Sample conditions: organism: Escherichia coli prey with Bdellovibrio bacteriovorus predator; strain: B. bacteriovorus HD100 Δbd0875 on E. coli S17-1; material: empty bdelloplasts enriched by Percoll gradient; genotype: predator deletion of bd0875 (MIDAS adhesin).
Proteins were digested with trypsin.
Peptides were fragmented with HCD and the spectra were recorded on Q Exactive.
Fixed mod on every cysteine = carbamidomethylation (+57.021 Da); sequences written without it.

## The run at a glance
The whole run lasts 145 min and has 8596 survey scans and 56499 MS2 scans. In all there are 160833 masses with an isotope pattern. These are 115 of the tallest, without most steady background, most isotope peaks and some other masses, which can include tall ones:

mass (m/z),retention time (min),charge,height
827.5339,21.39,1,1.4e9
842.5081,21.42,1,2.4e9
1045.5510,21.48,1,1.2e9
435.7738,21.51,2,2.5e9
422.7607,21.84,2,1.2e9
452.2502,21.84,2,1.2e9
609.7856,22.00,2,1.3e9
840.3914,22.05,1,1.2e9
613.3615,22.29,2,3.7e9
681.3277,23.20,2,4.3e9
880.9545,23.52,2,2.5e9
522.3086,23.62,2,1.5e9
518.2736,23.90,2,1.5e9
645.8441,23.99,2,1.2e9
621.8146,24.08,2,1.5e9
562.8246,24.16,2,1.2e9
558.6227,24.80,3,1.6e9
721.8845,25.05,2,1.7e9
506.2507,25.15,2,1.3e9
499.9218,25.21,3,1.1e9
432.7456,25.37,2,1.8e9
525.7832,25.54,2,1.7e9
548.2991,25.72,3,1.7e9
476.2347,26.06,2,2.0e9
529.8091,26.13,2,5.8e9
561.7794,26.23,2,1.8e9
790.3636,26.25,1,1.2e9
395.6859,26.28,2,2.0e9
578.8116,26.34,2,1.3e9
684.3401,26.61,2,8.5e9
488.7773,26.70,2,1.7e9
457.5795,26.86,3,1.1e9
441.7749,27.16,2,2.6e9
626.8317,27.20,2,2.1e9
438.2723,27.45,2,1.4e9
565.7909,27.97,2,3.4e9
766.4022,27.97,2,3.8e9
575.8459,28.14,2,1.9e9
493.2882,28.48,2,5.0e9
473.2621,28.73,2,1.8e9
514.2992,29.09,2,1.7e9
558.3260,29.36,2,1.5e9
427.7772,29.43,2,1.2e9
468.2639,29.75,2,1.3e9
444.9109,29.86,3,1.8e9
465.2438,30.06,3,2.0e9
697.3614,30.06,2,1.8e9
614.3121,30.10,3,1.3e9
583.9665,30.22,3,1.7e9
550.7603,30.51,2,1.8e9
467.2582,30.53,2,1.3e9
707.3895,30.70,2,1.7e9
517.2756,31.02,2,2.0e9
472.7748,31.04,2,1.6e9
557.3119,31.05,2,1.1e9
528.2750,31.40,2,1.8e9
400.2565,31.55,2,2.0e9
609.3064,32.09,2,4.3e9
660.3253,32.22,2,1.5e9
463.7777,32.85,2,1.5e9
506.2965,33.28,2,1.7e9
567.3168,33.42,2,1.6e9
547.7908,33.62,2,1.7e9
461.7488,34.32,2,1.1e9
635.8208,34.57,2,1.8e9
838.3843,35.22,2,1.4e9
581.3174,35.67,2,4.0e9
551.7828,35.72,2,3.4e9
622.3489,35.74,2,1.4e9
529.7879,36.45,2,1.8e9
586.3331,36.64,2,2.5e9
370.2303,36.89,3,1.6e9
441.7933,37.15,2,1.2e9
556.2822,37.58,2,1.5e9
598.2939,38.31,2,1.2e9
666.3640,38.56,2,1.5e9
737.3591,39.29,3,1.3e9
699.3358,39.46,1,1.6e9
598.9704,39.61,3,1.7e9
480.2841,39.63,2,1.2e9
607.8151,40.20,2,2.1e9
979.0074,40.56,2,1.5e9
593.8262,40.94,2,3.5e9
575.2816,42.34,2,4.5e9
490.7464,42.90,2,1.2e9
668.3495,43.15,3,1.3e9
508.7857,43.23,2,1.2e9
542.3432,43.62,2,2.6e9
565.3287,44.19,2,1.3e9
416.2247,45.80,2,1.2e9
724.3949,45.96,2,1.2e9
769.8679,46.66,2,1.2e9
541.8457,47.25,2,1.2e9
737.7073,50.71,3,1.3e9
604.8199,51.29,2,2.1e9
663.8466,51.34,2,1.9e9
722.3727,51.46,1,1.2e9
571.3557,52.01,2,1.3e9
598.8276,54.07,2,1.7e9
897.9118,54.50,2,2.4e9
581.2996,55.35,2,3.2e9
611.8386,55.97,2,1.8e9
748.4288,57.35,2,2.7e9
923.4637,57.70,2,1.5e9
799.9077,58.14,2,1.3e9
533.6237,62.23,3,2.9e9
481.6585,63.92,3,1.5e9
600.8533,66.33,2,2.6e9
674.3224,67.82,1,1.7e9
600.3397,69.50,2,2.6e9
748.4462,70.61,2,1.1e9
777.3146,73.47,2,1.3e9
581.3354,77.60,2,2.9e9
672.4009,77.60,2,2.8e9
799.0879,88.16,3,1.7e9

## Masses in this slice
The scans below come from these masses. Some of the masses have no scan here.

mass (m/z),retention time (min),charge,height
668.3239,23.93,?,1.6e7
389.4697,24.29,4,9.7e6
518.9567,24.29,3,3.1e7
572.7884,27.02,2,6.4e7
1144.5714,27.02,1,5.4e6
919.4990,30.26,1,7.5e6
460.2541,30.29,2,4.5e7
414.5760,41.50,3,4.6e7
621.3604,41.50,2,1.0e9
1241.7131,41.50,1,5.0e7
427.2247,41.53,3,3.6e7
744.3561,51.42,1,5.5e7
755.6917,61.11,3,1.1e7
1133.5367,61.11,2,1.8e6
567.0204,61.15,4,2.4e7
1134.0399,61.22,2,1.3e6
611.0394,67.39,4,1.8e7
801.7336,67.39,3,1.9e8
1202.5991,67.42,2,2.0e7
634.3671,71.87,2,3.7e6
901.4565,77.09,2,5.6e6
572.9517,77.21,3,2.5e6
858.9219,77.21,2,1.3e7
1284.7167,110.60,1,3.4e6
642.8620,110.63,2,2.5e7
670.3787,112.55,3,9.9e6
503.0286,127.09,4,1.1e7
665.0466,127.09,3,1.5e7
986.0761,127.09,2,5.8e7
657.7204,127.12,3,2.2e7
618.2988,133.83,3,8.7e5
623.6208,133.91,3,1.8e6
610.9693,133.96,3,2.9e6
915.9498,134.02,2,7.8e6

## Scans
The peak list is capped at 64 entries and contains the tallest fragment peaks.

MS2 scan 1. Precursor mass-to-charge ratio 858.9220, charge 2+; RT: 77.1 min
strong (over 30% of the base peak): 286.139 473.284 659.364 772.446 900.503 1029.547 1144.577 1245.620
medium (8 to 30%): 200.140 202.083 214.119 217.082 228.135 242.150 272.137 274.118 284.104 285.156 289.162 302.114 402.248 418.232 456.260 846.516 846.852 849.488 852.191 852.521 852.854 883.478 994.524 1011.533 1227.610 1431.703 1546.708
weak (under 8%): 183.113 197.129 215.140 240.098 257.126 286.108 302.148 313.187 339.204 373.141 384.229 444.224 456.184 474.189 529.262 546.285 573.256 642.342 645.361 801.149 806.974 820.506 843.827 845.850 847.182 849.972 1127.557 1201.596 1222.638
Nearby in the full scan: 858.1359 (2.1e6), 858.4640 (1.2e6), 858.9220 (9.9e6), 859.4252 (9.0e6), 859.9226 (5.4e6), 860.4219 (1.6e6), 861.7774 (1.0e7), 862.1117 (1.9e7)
Peptide call: VADWTDEQIWALNR
P(correct): 0.99
Next best: nothing close
Ions assigned: 200.140 is int LN-CO; 217.082 is int TD; 228.135 is int LN; 242.150 is int QI; 272.137 is y(2)-NH3; 274.118 is int DW-CO; 286.139 is b(3); 289.162 is y(2); 302.114 is int DW; 402.248 is y(3); 456.260 is y(4)-NH3; 473.284 is y(4); 642.342 is y(5)-NH3; 659.364 is y(5); 772.446 is y(6); 883.478 is y(7)-NH3; 900.503 is y(7); 1011.533 is y(8)-H2O; 1029.547 is y(8); 1127.557 is y(9)-NH3; 1144.577 is y(9); 1227.610 is y(10)-H2O; 1245.620 is y(10); 1431.703 is y(11); 1546.708 is y(12)

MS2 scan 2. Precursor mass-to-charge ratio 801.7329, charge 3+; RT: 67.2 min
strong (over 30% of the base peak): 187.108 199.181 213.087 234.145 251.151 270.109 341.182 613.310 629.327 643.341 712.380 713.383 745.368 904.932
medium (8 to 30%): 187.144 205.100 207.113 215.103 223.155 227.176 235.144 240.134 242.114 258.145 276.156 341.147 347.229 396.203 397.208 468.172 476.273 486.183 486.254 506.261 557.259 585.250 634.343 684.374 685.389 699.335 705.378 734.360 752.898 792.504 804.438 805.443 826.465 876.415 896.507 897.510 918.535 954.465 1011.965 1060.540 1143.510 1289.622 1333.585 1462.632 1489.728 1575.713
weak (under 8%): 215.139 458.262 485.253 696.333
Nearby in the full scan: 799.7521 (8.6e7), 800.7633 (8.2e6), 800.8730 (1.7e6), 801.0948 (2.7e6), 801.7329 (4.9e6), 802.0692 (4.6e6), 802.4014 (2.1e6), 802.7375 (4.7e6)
Peptide call: LLGPDVGFDSINDRPMAEELSK
P(correct): 0.99
Next best: nothing close
Ions assigned: 199.181 is a(2); 227.176 is b(2); 234.145 is y(2); 270.109 is int GPD; 347.229 is y(3); 458.262 is y(4)-H2O; 476.273 is y(4); 745.368 is y(13)++; 876.415 is y(15)++; 904.932 is y(16)++; 954.465 is y(17)++; 1011.965 is y(18)++; 1060.540 is y(9); 1289.622 is y(11); 1489.728 is y(13)

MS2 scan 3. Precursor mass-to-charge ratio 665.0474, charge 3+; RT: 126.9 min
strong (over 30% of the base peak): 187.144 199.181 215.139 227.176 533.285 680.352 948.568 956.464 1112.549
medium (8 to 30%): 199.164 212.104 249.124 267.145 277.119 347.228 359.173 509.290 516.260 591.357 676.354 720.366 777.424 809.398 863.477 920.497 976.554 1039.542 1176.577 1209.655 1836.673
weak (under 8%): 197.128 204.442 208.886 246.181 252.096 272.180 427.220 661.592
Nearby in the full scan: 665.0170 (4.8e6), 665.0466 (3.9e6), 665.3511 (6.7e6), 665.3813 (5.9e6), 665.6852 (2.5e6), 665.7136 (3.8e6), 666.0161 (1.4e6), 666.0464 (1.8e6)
Peptide call: LIITITEGIPTLDMLTVK with a sodium ion in place of a proton (+21.982 Da); the site is not settled
P(correct): 0.40
Next best: nothing close
Ions assigned: 199.181 is a(2); 227.176 is b(2); 246.181 is y(2); 347.228 is y(3); 427.220 is int PTLD; 509.290 is y(9)++; 591.357 is y(5); 720.366 is y(13)++; 863.477 is b(8); 920.497 is y(8); 948.568 is a(9); 976.554 is b(9)

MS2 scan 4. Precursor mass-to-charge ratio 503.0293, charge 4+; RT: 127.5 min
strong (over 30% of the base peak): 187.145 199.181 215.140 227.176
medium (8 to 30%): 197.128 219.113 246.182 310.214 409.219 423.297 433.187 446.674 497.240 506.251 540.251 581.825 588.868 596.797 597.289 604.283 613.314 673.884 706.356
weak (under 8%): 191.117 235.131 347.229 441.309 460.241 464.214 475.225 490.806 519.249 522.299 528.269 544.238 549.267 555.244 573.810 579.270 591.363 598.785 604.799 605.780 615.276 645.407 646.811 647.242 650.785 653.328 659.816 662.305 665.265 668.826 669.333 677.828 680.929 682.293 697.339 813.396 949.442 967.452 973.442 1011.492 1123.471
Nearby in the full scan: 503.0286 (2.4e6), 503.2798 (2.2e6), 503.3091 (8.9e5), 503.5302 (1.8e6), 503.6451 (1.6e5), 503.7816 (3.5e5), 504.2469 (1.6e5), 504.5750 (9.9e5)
Peptide call: LIITITEGIPTLDMLTVK + a calcium ion in place of two protons (+37.947 Da) (site open)
P(correct): 0.40
Next best: nothing close
Ions assigned: 199.181 is a(2); 227.176 is b(2); 246.182 is y(2); 347.229 is y(3); 423.297 is b(4)-H2O; 441.309 is b(4); 604.799 is y(11)-NH3++; 613.314 is y(11)++; 668.826 is y(12)-H2O++; 669.333 is y(12)-H2O++ isotope

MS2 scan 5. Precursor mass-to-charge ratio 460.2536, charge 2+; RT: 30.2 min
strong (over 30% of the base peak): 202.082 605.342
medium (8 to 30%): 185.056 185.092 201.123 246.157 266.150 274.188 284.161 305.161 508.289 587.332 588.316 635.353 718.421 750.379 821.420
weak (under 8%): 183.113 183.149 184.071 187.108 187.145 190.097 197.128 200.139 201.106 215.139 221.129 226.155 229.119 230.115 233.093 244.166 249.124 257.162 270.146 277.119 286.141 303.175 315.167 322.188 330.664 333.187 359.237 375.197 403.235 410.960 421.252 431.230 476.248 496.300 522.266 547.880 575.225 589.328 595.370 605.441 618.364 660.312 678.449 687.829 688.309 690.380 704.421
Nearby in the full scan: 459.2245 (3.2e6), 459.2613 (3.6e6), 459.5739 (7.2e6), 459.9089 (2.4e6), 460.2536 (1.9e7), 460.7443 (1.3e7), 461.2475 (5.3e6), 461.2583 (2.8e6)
Peptide call: SNLPSVFR
P(correct): 0.99
Next best: nothing close
Ions assigned: 184.071 is b(2)-H2O; 185.056 is b(2)-NH3; 185.092 is int PS; 187.108 is int SV; 202.082 is b(2); 266.150 is int PSV-H2O; 284.161 is int PSV; 303.175 is y(5)++; 305.161 is y(2)-NH3; 315.167 is b(3); 322.188 is y(2); 421.252 is y(3); 431.230 is int PSVF; 508.289 is y(4); 587.332 is y(5)-H2O; 588.316 is y(5)-NH3; 605.342 is y(5); 718.421 is y(6)
Probably co-isolated: VADLFEAR [z=2] - 246.157 is y(2); 286.141 is b(3); 375.197 is y(3); 522.266 is y(4); 635.353 is y(5); 750.379 is y(6); 821.420 is y(7)

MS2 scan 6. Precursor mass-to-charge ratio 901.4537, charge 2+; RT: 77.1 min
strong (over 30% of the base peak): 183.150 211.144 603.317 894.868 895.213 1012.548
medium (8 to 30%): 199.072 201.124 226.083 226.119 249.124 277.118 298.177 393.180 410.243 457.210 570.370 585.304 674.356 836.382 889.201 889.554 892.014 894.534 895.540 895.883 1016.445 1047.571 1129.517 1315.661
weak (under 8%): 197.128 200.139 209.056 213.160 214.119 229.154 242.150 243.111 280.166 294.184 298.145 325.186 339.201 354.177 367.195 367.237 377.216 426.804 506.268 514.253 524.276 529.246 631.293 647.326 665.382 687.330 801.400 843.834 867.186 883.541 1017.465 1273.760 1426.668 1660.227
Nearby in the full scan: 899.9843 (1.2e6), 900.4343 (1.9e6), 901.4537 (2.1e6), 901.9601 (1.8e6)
Peptide call: FEPLSSEPGALAPLMDK
P(correct): 0.90
Next best: nothing close
Ions assigned: 226.119 is int PGA; 242.150 is int GAL; 249.124 is a(2); 277.118 is b(2); 280.166 is int PLS-H2O; 298.177 is int PLS; 339.201 is int PGAL; 393.180 is y(3); 410.243 is int PGALA; 457.210 is int PLMD; 506.268 is y(4); 514.253 is int PLSSE; 585.304 is y(5)-H2O; 603.317 is y(5); 674.356 is y(6); 1012.548 is y(10); 1315.661 is y(13)

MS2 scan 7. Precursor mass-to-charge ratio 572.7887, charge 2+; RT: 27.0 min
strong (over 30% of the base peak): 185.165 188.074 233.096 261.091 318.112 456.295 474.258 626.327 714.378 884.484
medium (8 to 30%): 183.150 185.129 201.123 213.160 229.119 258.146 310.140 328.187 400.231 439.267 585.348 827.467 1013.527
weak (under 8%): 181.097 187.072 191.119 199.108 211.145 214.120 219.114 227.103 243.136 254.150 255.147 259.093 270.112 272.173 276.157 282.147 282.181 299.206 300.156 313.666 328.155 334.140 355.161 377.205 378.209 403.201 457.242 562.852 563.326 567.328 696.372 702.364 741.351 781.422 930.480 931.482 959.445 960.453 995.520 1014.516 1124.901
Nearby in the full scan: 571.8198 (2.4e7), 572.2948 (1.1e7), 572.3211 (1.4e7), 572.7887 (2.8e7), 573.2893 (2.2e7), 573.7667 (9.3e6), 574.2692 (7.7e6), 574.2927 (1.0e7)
Peptide call: MEGIEEPLAR
P(correct): 0.99
Next best: nothing close
Ions assigned: 183.150 is int PL-CO; 185.129 is int LA; 187.072 is int EG; 199.108 is int EP-CO; 211.145 is int PL; 227.103 is int EP; 233.096 is a(2); 243.136 is int IE; 259.093 is int EE; 261.091 is b(2); 282.147 is int EGI-H2O; 282.181 is int PLA; 300.156 is int EGI; 318.112 is b(3); 439.267 is y(4)-NH3; 456.295 is y(4); 567.328 is y(5)-H2O; 696.372 is y(6)-H2O; 714.378 is y(6); 827.467 is y(7); 884.484 is y(8); 995.520 is y(9)-H2O; 1013.527 is y(9)
Probably co-isolated: LVDIVEPTEK [z=2] - 213.160 is b(2); 276.157 is y(2); 328.187 is b(3); 377.205 is y(3); 474.258 is y(4); 702.364 is y(6); 930.480 is y(8)

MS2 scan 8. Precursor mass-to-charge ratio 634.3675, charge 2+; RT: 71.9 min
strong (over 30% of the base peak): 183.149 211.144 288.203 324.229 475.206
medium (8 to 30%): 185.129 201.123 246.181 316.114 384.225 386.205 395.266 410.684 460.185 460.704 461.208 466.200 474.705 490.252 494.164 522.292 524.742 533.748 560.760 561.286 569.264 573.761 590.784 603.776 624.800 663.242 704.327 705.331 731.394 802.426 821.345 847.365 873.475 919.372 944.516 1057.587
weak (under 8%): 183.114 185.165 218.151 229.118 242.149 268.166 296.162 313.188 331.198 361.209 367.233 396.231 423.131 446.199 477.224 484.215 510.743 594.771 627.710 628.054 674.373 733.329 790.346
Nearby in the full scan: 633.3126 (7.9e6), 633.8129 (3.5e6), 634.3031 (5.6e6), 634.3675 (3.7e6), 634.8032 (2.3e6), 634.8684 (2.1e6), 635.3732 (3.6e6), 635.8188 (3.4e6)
Peptide call: [Delta:H(2)C(2)]-AILAAAGIAEDVK
P(correct): 0.85
Next best: nothing close
Ions assigned: 183.149 is a(2); 211.144 is b(2); 242.149 is int AGI; 246.181 is y(2); 313.188 is int AAGI; 316.114 is int AED; 324.229 is b(3); 361.209 is y(3); 395.266 is b(4); 490.252 is y(4); 561.286 is y(5); 674.373 is y(6); 731.394 is y(7); 802.426 is y(8); 873.475 is y(9); 1057.587 is y(11)

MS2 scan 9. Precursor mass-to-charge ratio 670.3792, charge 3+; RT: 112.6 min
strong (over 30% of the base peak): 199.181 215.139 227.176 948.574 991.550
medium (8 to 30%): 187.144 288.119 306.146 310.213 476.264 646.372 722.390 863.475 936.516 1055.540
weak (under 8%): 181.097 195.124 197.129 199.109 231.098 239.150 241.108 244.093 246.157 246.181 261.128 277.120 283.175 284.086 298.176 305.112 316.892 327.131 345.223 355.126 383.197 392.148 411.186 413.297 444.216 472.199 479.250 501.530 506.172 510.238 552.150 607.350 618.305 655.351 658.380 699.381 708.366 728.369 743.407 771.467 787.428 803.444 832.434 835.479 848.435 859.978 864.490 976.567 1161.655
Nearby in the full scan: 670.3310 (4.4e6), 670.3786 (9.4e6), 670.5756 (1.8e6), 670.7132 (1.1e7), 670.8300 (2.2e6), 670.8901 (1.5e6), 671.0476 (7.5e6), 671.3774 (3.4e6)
Peptide call: LIITITEGIPTLDM[Oxidation]LTVK + a sodium ion in place of a proton (+21.982 Da) (site open)
P(correct): 0.30
Next best: nothing close
Ions assigned: 199.181 is a(2); 227.176 is b(2); 246.181 is y(2); 607.350 is y(5); 658.380 is y(6)-CH4SO; 728.369 is y(13)++; 863.475 is b(8); 936.516 is y(8); 948.574 is a(9); 976.567 is b(9)

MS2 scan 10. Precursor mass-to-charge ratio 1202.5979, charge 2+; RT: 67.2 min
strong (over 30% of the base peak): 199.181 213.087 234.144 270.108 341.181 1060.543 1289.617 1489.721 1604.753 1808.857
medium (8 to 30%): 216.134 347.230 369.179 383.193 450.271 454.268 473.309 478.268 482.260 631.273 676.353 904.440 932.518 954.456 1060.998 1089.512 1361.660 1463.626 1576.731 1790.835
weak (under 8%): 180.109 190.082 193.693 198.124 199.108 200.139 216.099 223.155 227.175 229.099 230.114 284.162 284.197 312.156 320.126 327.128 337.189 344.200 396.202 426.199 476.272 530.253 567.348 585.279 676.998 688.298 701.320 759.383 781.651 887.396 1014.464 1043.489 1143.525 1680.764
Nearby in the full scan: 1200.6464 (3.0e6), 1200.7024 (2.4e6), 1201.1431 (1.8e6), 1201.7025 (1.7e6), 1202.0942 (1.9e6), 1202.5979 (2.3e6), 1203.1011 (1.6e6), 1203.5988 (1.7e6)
Peptide call: LLGPDVGFDSINDRPMAEELSK with an M+1 precursor
P(correct): 0.99
Next best: nothing close
Ions assigned: 199.181 is a(2); 213.087 is int PD; 216.134 is y(2)-H2O; 227.175 is b(2); 229.099 is int PM; 234.144 is y(2); 270.108 is int GPD; 284.197 is b(3); 312.156 is int PDV; 320.126 is int GFD; 347.230 is y(3); 369.179 is int GPDV; 383.193 is int LGPD; 476.272 is y(4); 478.268 is b(5)-H2O; 631.273 is int PDVGFD; 676.353 is y(6); 904.440 is y(8); 954.456 is y(17)++; 1060.543 is y(9); 1289.617 is y(11); 1489.721 is y(13); 1604.753 is y(14); 1790.835 is y(16)-H2O; 1808.857 is y(16)

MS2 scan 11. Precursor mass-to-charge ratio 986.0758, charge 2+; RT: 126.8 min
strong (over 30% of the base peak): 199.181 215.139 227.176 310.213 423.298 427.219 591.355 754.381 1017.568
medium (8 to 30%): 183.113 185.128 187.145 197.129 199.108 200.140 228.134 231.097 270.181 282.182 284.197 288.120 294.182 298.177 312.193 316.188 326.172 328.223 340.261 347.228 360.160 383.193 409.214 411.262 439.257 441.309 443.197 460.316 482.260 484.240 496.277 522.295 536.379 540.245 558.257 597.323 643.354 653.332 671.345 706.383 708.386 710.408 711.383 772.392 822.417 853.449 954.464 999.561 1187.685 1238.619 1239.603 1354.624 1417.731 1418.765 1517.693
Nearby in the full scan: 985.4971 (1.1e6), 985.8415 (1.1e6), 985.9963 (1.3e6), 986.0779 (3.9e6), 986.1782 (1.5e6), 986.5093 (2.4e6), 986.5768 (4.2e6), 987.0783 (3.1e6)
Peptide call: LIITITEGIPTLDMLTVK
P(correct): 0.99
Next best: nothing close
Ions assigned: 199.181 is a(2); 227.176 is b(2); 288.120 is int TEG; 294.182 is int IPT-H2O; 298.177 is int TIT-H2O; 310.213 is int IIT-H2O; 312.193 is int IPT; 316.188 is int TIT; 328.223 is int IIT; 340.261 is b(3); 347.228 is y(3); 360.160 is int LDM; 423.298 is b(4)-H2O; 427.219 is int PTLD; 441.309 is b(4); 460.316 is y(4); 536.379 is b(5)-H2O; 558.257 is int PTLDM; 591.355 is y(5); 671.345 is int PTLDML; 706.383 is y(6); 999.561 is y(9)-H2O; 1017.568 is y(9); 1187.685 is y(11)

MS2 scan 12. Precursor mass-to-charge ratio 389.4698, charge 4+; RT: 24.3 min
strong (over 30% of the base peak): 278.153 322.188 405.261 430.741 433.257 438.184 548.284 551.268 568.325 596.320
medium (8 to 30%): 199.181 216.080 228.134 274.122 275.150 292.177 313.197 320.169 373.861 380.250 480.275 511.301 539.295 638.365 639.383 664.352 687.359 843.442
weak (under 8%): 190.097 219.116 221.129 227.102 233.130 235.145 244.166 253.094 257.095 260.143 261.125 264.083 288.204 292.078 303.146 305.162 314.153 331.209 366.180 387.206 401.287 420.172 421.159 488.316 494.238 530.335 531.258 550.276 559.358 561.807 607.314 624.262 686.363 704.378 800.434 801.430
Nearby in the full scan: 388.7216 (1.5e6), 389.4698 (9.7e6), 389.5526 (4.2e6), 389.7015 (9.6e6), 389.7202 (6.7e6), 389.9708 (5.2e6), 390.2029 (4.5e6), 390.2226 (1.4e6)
Peptide call: RYLYVGVRPEFR
P(correct): 0.99
Next best: nothing close
Ions assigned: 227.102 is int PE; 292.177 is a(2); 303.146 is b(2)-NH3; 305.162 is y(2)-NH3; 313.197 is int GVR; 320.169 is b(2); 322.188 is y(2); 405.261 is a(3); 430.741 is y(7)++; 433.257 is b(3); 480.275 is y(8)++; 531.258 is y(4)-NH3; 548.284 is y(4); 561.807 is y(9)++; 568.325 is a(4); 596.320 is b(4); 687.359 is y(5)-NH3; 704.378 is y(5); 843.442 is y(7)-NH3

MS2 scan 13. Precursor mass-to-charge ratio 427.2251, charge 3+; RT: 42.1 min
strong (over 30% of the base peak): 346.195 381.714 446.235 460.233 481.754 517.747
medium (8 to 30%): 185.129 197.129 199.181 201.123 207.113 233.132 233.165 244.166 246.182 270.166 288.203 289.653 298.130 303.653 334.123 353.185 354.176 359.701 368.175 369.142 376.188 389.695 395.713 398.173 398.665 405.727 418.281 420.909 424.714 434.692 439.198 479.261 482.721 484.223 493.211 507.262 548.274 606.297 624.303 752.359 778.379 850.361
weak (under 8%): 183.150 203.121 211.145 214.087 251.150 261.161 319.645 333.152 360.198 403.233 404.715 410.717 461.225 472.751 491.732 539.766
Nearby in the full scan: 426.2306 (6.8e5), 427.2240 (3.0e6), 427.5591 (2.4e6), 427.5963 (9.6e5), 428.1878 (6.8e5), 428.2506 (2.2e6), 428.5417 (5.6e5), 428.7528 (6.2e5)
Peptide call: unassigned

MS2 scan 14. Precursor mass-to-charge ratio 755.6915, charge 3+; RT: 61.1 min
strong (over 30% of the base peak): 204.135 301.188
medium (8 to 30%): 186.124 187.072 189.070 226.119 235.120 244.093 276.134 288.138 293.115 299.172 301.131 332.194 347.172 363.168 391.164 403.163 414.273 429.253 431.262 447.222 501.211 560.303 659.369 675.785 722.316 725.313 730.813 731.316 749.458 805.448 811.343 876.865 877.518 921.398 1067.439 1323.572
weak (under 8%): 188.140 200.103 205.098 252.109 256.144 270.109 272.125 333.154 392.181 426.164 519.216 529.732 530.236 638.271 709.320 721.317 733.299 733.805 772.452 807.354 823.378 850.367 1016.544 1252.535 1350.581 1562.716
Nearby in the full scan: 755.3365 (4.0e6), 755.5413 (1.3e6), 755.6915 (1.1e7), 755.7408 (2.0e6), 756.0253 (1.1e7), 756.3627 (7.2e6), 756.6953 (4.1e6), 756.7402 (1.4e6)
Peptide call: MGVDPWHNWEAHYEVLPGK
P(correct): 0.99
Next best: nothing close
Ions assigned: 186.124 is y(2)-H2O; 189.070 is b(2); 204.135 is y(2); 272.125 is int GVD; 288.138 is b(3); 301.188 is y(3); 392.181 is int YEV; 403.163 is b(4); 414.273 is y(4); 501.211 is int NWEA; 730.813 is b(12)++; 731.316 is b(12)++ isotope; 805.448 is y(7); 850.367 is int PWHNWE; 876.865 is b(14)++; 1252.535 is b(10); 1323.572 is b(11)

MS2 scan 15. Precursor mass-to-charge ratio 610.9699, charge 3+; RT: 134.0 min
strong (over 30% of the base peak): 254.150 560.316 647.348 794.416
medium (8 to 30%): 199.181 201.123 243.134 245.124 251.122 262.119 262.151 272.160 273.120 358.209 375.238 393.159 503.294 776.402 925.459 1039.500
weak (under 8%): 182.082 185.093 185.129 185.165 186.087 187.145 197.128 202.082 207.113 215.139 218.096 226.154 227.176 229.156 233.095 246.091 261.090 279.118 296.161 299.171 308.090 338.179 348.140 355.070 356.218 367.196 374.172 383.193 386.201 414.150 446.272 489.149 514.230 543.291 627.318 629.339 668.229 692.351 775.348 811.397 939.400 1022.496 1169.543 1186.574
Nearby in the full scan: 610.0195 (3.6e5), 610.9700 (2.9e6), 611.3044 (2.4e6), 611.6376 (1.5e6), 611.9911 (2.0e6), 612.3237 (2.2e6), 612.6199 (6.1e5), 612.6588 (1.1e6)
Peptide call: GTIIEMFNMFSGGALSR
P(correct): 0.99
Next best: nothing close
Ions assigned: 185.129 is int AL; 186.087 is int GGA; 187.145 is int TI-CO; 197.128 is int TI-H2O; 199.181 is int II-CO; 201.123 is int LS; 202.082 is int SGG; 215.139 is int TI; 218.096 is int NM-CO; 227.176 is int II; 233.095 is int EM-CO; 243.134 is int IE; 245.124 is y(2)-NH3; 246.091 is int NM; 251.122 is int MF-CO; 254.150 is b(3)-H2O; 261.090 is int EM; 262.119 is int FN; 262.151 is y(2); 272.160 is b(3); 273.120 is int SGGA; 279.118 is int MF; 299.171 is int GGAL; 356.218 is int IIE; 358.209 is y(3)-NH3; 374.172 is int IEM; 375.238 is y(3); 393.159 is int MFN; 446.272 is y(4); 503.294 is y(5); 543.291 is y(6)-NH3; 560.316 is y(6); 627.318 is b(6)-H2O; 629.339 is y(7)-H2O; 647.348 is y(7); 776.402 is y(8)-H2O; 794.416 is y(8); 925.459 is y(9); 1039.500 is y(10); 1169.543 is y(11)-NH3; 1186.574 is y(11)

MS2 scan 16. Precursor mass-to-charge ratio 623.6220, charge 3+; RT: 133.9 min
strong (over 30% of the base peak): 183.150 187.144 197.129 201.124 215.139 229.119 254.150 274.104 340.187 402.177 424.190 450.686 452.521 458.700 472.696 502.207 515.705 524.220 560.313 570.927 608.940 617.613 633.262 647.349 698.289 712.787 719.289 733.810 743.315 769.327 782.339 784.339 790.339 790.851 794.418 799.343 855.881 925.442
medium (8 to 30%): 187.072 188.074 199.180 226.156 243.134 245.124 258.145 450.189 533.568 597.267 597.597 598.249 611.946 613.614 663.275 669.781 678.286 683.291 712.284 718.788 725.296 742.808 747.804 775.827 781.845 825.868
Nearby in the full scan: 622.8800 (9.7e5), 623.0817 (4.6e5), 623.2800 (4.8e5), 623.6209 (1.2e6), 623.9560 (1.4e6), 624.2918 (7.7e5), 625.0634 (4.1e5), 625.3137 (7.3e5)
Against scan 15, the neutral mass is about 37.96 Da heavier. The peaks in common include scan 15's y(6), y(7), y(8) and y(9).
Peptide call: GTIIEMFNMFSGGALSR with a potassium ion in place of a proton (+37.956 Da) (unlocalised)
P(correct): 0.90
Next best: nothing close
Ions assigned: 245.124 is y(2)-NH3; 254.150 is b(3)-H2O; 560.313 is y(6); 570.927 is y(15)+++; 617.613 is p-H2O+++; 647.349 is y(7); 683.291 is b(6); 733.810 is y(13)-H2O++; 742.808 is y(13)++; 790.339 is y(14)-H2O++; 790.851 is y(14)-NH3++; 794.418 is y(8); 799.343 is y(14)++; 855.881 is y(15)++; 925.442 is y(9)

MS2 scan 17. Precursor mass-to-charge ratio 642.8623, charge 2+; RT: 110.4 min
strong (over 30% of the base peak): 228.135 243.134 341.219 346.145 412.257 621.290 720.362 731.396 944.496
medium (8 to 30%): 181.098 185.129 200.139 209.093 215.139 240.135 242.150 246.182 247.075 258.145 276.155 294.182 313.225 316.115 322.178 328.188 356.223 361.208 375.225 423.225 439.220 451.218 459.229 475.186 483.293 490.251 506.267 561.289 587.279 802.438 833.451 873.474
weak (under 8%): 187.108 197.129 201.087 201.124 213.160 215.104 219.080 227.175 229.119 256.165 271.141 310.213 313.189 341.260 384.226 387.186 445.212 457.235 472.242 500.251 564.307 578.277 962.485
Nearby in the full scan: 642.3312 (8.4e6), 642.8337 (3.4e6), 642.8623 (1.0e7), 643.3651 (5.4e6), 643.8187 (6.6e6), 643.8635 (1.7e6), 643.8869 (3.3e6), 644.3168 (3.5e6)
Against scan 8, the neutral mass is about 16.99 Da heavier. Recurring here: that scan's y(2), y(3), y(4), y(5), y(7), y(8) and y(9). Moved by the same mass: that scan's b(2) to 228.135, b(3) to 341.219, b(4) to 412.257.
Peptide call: [Carbamyl]-AILAAAGIAEDVK
P(correct): 0.90
Next best: nothing close
Ions assigned: 200.139 is a(2); 228.135 is b(2); 242.150 is int AGI; 246.182 is y(2); 256.165 is int LAA; 271.141 is int AAAG; 313.189 is int AAGI; 313.225 is a(3); 316.115 is int AED; 341.219 is b(3); 361.208 is y(3); 412.257 is b(4); 472.242 is y(4)-H2O; 483.293 is b(5); 490.251 is y(4); 561.289 is y(5); 731.396 is y(7); 802.438 is y(8); 873.474 is y(9)

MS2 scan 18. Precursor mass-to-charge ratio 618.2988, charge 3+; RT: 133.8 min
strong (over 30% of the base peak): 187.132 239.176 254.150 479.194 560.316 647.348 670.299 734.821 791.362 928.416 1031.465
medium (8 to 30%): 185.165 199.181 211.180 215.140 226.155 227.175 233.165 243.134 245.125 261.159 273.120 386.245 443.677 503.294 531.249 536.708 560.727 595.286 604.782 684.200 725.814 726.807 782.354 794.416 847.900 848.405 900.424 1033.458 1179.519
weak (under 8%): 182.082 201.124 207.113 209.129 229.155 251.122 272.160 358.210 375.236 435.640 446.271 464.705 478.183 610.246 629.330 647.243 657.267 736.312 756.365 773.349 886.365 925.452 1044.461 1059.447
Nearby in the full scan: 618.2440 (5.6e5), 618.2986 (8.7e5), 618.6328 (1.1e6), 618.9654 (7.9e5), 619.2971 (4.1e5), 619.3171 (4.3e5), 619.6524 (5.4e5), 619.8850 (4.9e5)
Peptide call: unknown

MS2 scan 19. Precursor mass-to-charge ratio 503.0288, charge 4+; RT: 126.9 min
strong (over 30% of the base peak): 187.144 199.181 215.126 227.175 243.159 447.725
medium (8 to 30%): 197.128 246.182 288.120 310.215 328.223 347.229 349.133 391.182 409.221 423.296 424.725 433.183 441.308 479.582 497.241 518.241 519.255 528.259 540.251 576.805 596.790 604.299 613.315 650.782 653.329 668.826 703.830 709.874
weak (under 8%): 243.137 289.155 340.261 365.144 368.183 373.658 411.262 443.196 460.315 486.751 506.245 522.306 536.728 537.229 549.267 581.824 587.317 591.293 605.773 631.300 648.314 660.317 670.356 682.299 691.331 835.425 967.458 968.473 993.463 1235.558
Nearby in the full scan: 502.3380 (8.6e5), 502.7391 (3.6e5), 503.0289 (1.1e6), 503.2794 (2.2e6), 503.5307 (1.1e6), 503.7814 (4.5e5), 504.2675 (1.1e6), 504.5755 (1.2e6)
Peptide call: LIITITEGIPTLDMLTVK with a calcium ion in place of two protons (+37.947 Da) (unlocalised)
P(correct): 0.40
Next best: nothing close
Ions assigned: 199.181 is a(2); 227.175 is b(2); 246.182 is y(2); 288.120 is int TEG; 310.215 is int IIT-H2O; 328.223 is int IIT; 340.261 is b(3); 347.229 is y(3); 423.296 is b(4)-H2O; 441.308 is b(4); 460.315 is y(4); 519.255 is y(9)-H2O++; 528.259 is y(9)++; 604.299 is y(11)-H2O++; 613.315 is y(11)++; 668.826 is y(12)-H2O++; 835.425 is y(15)++

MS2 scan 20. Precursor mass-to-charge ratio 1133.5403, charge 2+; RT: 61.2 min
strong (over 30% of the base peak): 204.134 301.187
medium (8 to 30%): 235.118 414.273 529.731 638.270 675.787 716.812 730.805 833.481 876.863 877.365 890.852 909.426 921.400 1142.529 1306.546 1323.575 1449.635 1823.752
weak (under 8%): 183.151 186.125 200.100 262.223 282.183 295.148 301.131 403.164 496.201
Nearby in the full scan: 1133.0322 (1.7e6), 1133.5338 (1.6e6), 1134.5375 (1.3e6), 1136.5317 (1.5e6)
Peptide call: MGVDPWHNWEAHYEVLPGK with an M+1 precursor
P(correct): 0.90
Next best: nothing close
Ions assigned: 186.125 is y(2)-H2O; 204.134 is y(2); 301.131 is int NW; 301.187 is y(3); 403.164 is b(4); 414.273 is y(4); 730.805 is b(12)++; 876.863 is b(14)++; 877.365 is b(14)++ isotope

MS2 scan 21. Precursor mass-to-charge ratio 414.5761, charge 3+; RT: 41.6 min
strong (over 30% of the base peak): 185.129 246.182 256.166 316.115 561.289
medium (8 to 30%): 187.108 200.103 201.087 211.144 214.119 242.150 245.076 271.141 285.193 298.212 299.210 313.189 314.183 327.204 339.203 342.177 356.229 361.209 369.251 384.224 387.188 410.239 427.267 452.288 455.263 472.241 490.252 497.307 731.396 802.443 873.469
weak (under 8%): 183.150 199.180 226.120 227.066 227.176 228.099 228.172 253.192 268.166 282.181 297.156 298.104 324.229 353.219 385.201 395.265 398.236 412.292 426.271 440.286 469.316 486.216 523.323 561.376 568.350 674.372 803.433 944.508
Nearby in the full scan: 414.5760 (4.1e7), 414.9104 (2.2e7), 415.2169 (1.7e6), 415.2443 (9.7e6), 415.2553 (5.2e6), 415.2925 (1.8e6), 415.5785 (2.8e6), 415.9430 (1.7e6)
Compared with scan 8, the neutral mass is about 26.01 Da lighter. Recurring here: scan 8's y(2), y(3), y(4), y(5), y(6), y(7) and y(9). Shifted by that mass: that scan's b(2) to 185.129, b(3) to 298.212, b(4) to 369.251.
Peptide call: AILAAAGIAEDVK
P(correct): 0.99
Next best: nothing close
Ions assigned: 185.129 is b(2); 199.180 is int IL-CO; 200.103 is int AAG; 201.087 is int AE; 214.119 is int AAA; 227.066 is int ED-H2O; 227.176 is int IL; 228.172 is y(2)-H2O; 242.150 is int AGI; 245.076 is int ED; 246.182 is y(2); 256.166 is int LAA; 271.141 is int AAAG; 298.104 is int AED-H2O; 298.212 is b(3); 313.189 is int AAGI; 316.115 is int AED; 327.204 is int LAAA; 361.209 is y(3); 369.251 is b(4); 412.292 is a(5); 440.286 is b(5); 472.241 is y(4)-H2O; 490.252 is y(4); 561.289 is y(5); 568.350 is b(7); 674.372 is y(6); 731.396 is y(7); 873.469 is y(9); 944.508 is y(10)

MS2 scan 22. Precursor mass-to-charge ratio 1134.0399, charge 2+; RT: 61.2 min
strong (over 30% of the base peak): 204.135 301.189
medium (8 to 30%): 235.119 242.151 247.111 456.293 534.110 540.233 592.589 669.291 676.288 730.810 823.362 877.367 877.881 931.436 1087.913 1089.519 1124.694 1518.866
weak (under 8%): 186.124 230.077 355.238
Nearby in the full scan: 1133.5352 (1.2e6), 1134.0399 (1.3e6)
Peptide call: MGVDPWHNWEAHYEVLPGK with an M+2 precursor
P(correct): 0.60
Next best: nothing close
Ions assigned: 186.124 is y(2)-H2O; 204.135 is y(2); 301.189 is y(3); 730.810 is b(12)++; 823.362 is b(7)

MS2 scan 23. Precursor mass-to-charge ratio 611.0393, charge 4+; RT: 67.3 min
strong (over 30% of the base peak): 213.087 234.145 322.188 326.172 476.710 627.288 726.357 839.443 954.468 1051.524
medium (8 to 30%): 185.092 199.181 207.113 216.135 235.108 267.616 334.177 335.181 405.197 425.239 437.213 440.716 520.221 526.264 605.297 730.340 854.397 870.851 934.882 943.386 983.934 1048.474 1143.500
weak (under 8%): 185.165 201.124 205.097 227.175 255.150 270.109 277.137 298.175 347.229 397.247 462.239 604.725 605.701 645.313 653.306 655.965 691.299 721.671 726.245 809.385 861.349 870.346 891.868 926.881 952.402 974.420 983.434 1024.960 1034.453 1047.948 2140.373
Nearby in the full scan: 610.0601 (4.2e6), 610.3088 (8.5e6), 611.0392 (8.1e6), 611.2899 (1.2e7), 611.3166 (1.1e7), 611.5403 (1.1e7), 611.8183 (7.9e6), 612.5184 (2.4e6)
Peptide call: LLGPDVGFDSINDRPMAEELSK and a calcium ion in place of two protons (+37.947 Da), position not fixed by the fragments
P(correct): 0.40
Next best: nothing close
Ions assigned: 199.181 is a(2); 216.135 is y(2)-H2O; 227.175 is b(2); 234.145 is y(2); 347.229 is y(3); 645.313 is y(11)++; 952.402 is b(9); 954.468 is y(17)++; 974.420 is b(18)-H2O++; 983.434 is b(18)++; 983.934 is b(18)++ isotope; 1047.948 is b(19)++

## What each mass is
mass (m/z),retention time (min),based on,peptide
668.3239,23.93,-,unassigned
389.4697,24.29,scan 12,RYLYVGVRPEFR
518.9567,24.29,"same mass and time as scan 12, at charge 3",RYLYVGVRPEFR
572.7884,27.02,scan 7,MEGIEEPLAR
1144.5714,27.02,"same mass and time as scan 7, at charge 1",MEGIEEPLAR
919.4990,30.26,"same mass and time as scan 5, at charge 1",SNLPSVFR
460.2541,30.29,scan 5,SNLPSVFR
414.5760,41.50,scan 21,AILAAAGIAEDVK
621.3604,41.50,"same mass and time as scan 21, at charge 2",AILAAAGIAEDVK
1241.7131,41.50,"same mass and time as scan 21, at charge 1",AILAAAGIAEDVK
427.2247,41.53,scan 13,unassigned
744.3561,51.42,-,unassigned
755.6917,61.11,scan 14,MGVDPWHNWEAHYEVLPGK
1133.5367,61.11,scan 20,MGVDPWHNWEAHYEVLPGK with an M+1 precursor
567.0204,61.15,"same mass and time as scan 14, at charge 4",MGVDPWHNWEAHYEVLPGK
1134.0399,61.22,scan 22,MGVDPWHNWEAHYEVLPGK with an M+2 precursor (uncertain)
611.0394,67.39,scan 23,"LLGPDVGFDSINDRPMAEELSK plus a calcium ion in place of two protons (+37.947 Da), site not determined (only a guess)"
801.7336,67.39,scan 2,LLGPDVGFDSINDRPMAEELSK
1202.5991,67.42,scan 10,LLGPDVGFDSINDRPMAEELSK with an M+1 precursor
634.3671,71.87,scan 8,[Delta:H(2)C(2)]-AILAAAGIAEDVK
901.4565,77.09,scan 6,FEPLSSEPGALAPLMDK
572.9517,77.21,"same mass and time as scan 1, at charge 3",VADWTDEQIWALNR
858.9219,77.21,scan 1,VADWTDEQIWALNR
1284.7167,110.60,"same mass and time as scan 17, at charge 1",[Carbamyl]-AILAAAGIAEDVK
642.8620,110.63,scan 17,[Carbamyl]-AILAAAGIAEDVK
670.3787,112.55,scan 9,"LIITITEGIPTLDM[Oxidation]LTVK plus a sodium ion in place of a proton (+21.982 Da), site not determined (only a guess)"
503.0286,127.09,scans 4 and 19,LIITITEGIPTLDMLTVK with a calcium ion in place of two protons (+37.947 Da); the site is not settled (only a guess)
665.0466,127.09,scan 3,LIITITEGIPTLDMLTVK + a sodium ion in place of a proton (+21.982 Da) (site open) (only a guess)
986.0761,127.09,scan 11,LIITITEGIPTLDMLTVK
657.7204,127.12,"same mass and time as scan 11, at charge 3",LIITITEGIPTLDMLTVK
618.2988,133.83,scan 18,unassigned
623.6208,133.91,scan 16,"GTIIEMFNMFSGGALSR plus a potassium ion in place of a proton (+37.956 Da), site not determined"
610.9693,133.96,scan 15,GTIIEMFNMFSGGALSR
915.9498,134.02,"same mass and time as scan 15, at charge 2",GTIIEMFNMFSGGALSR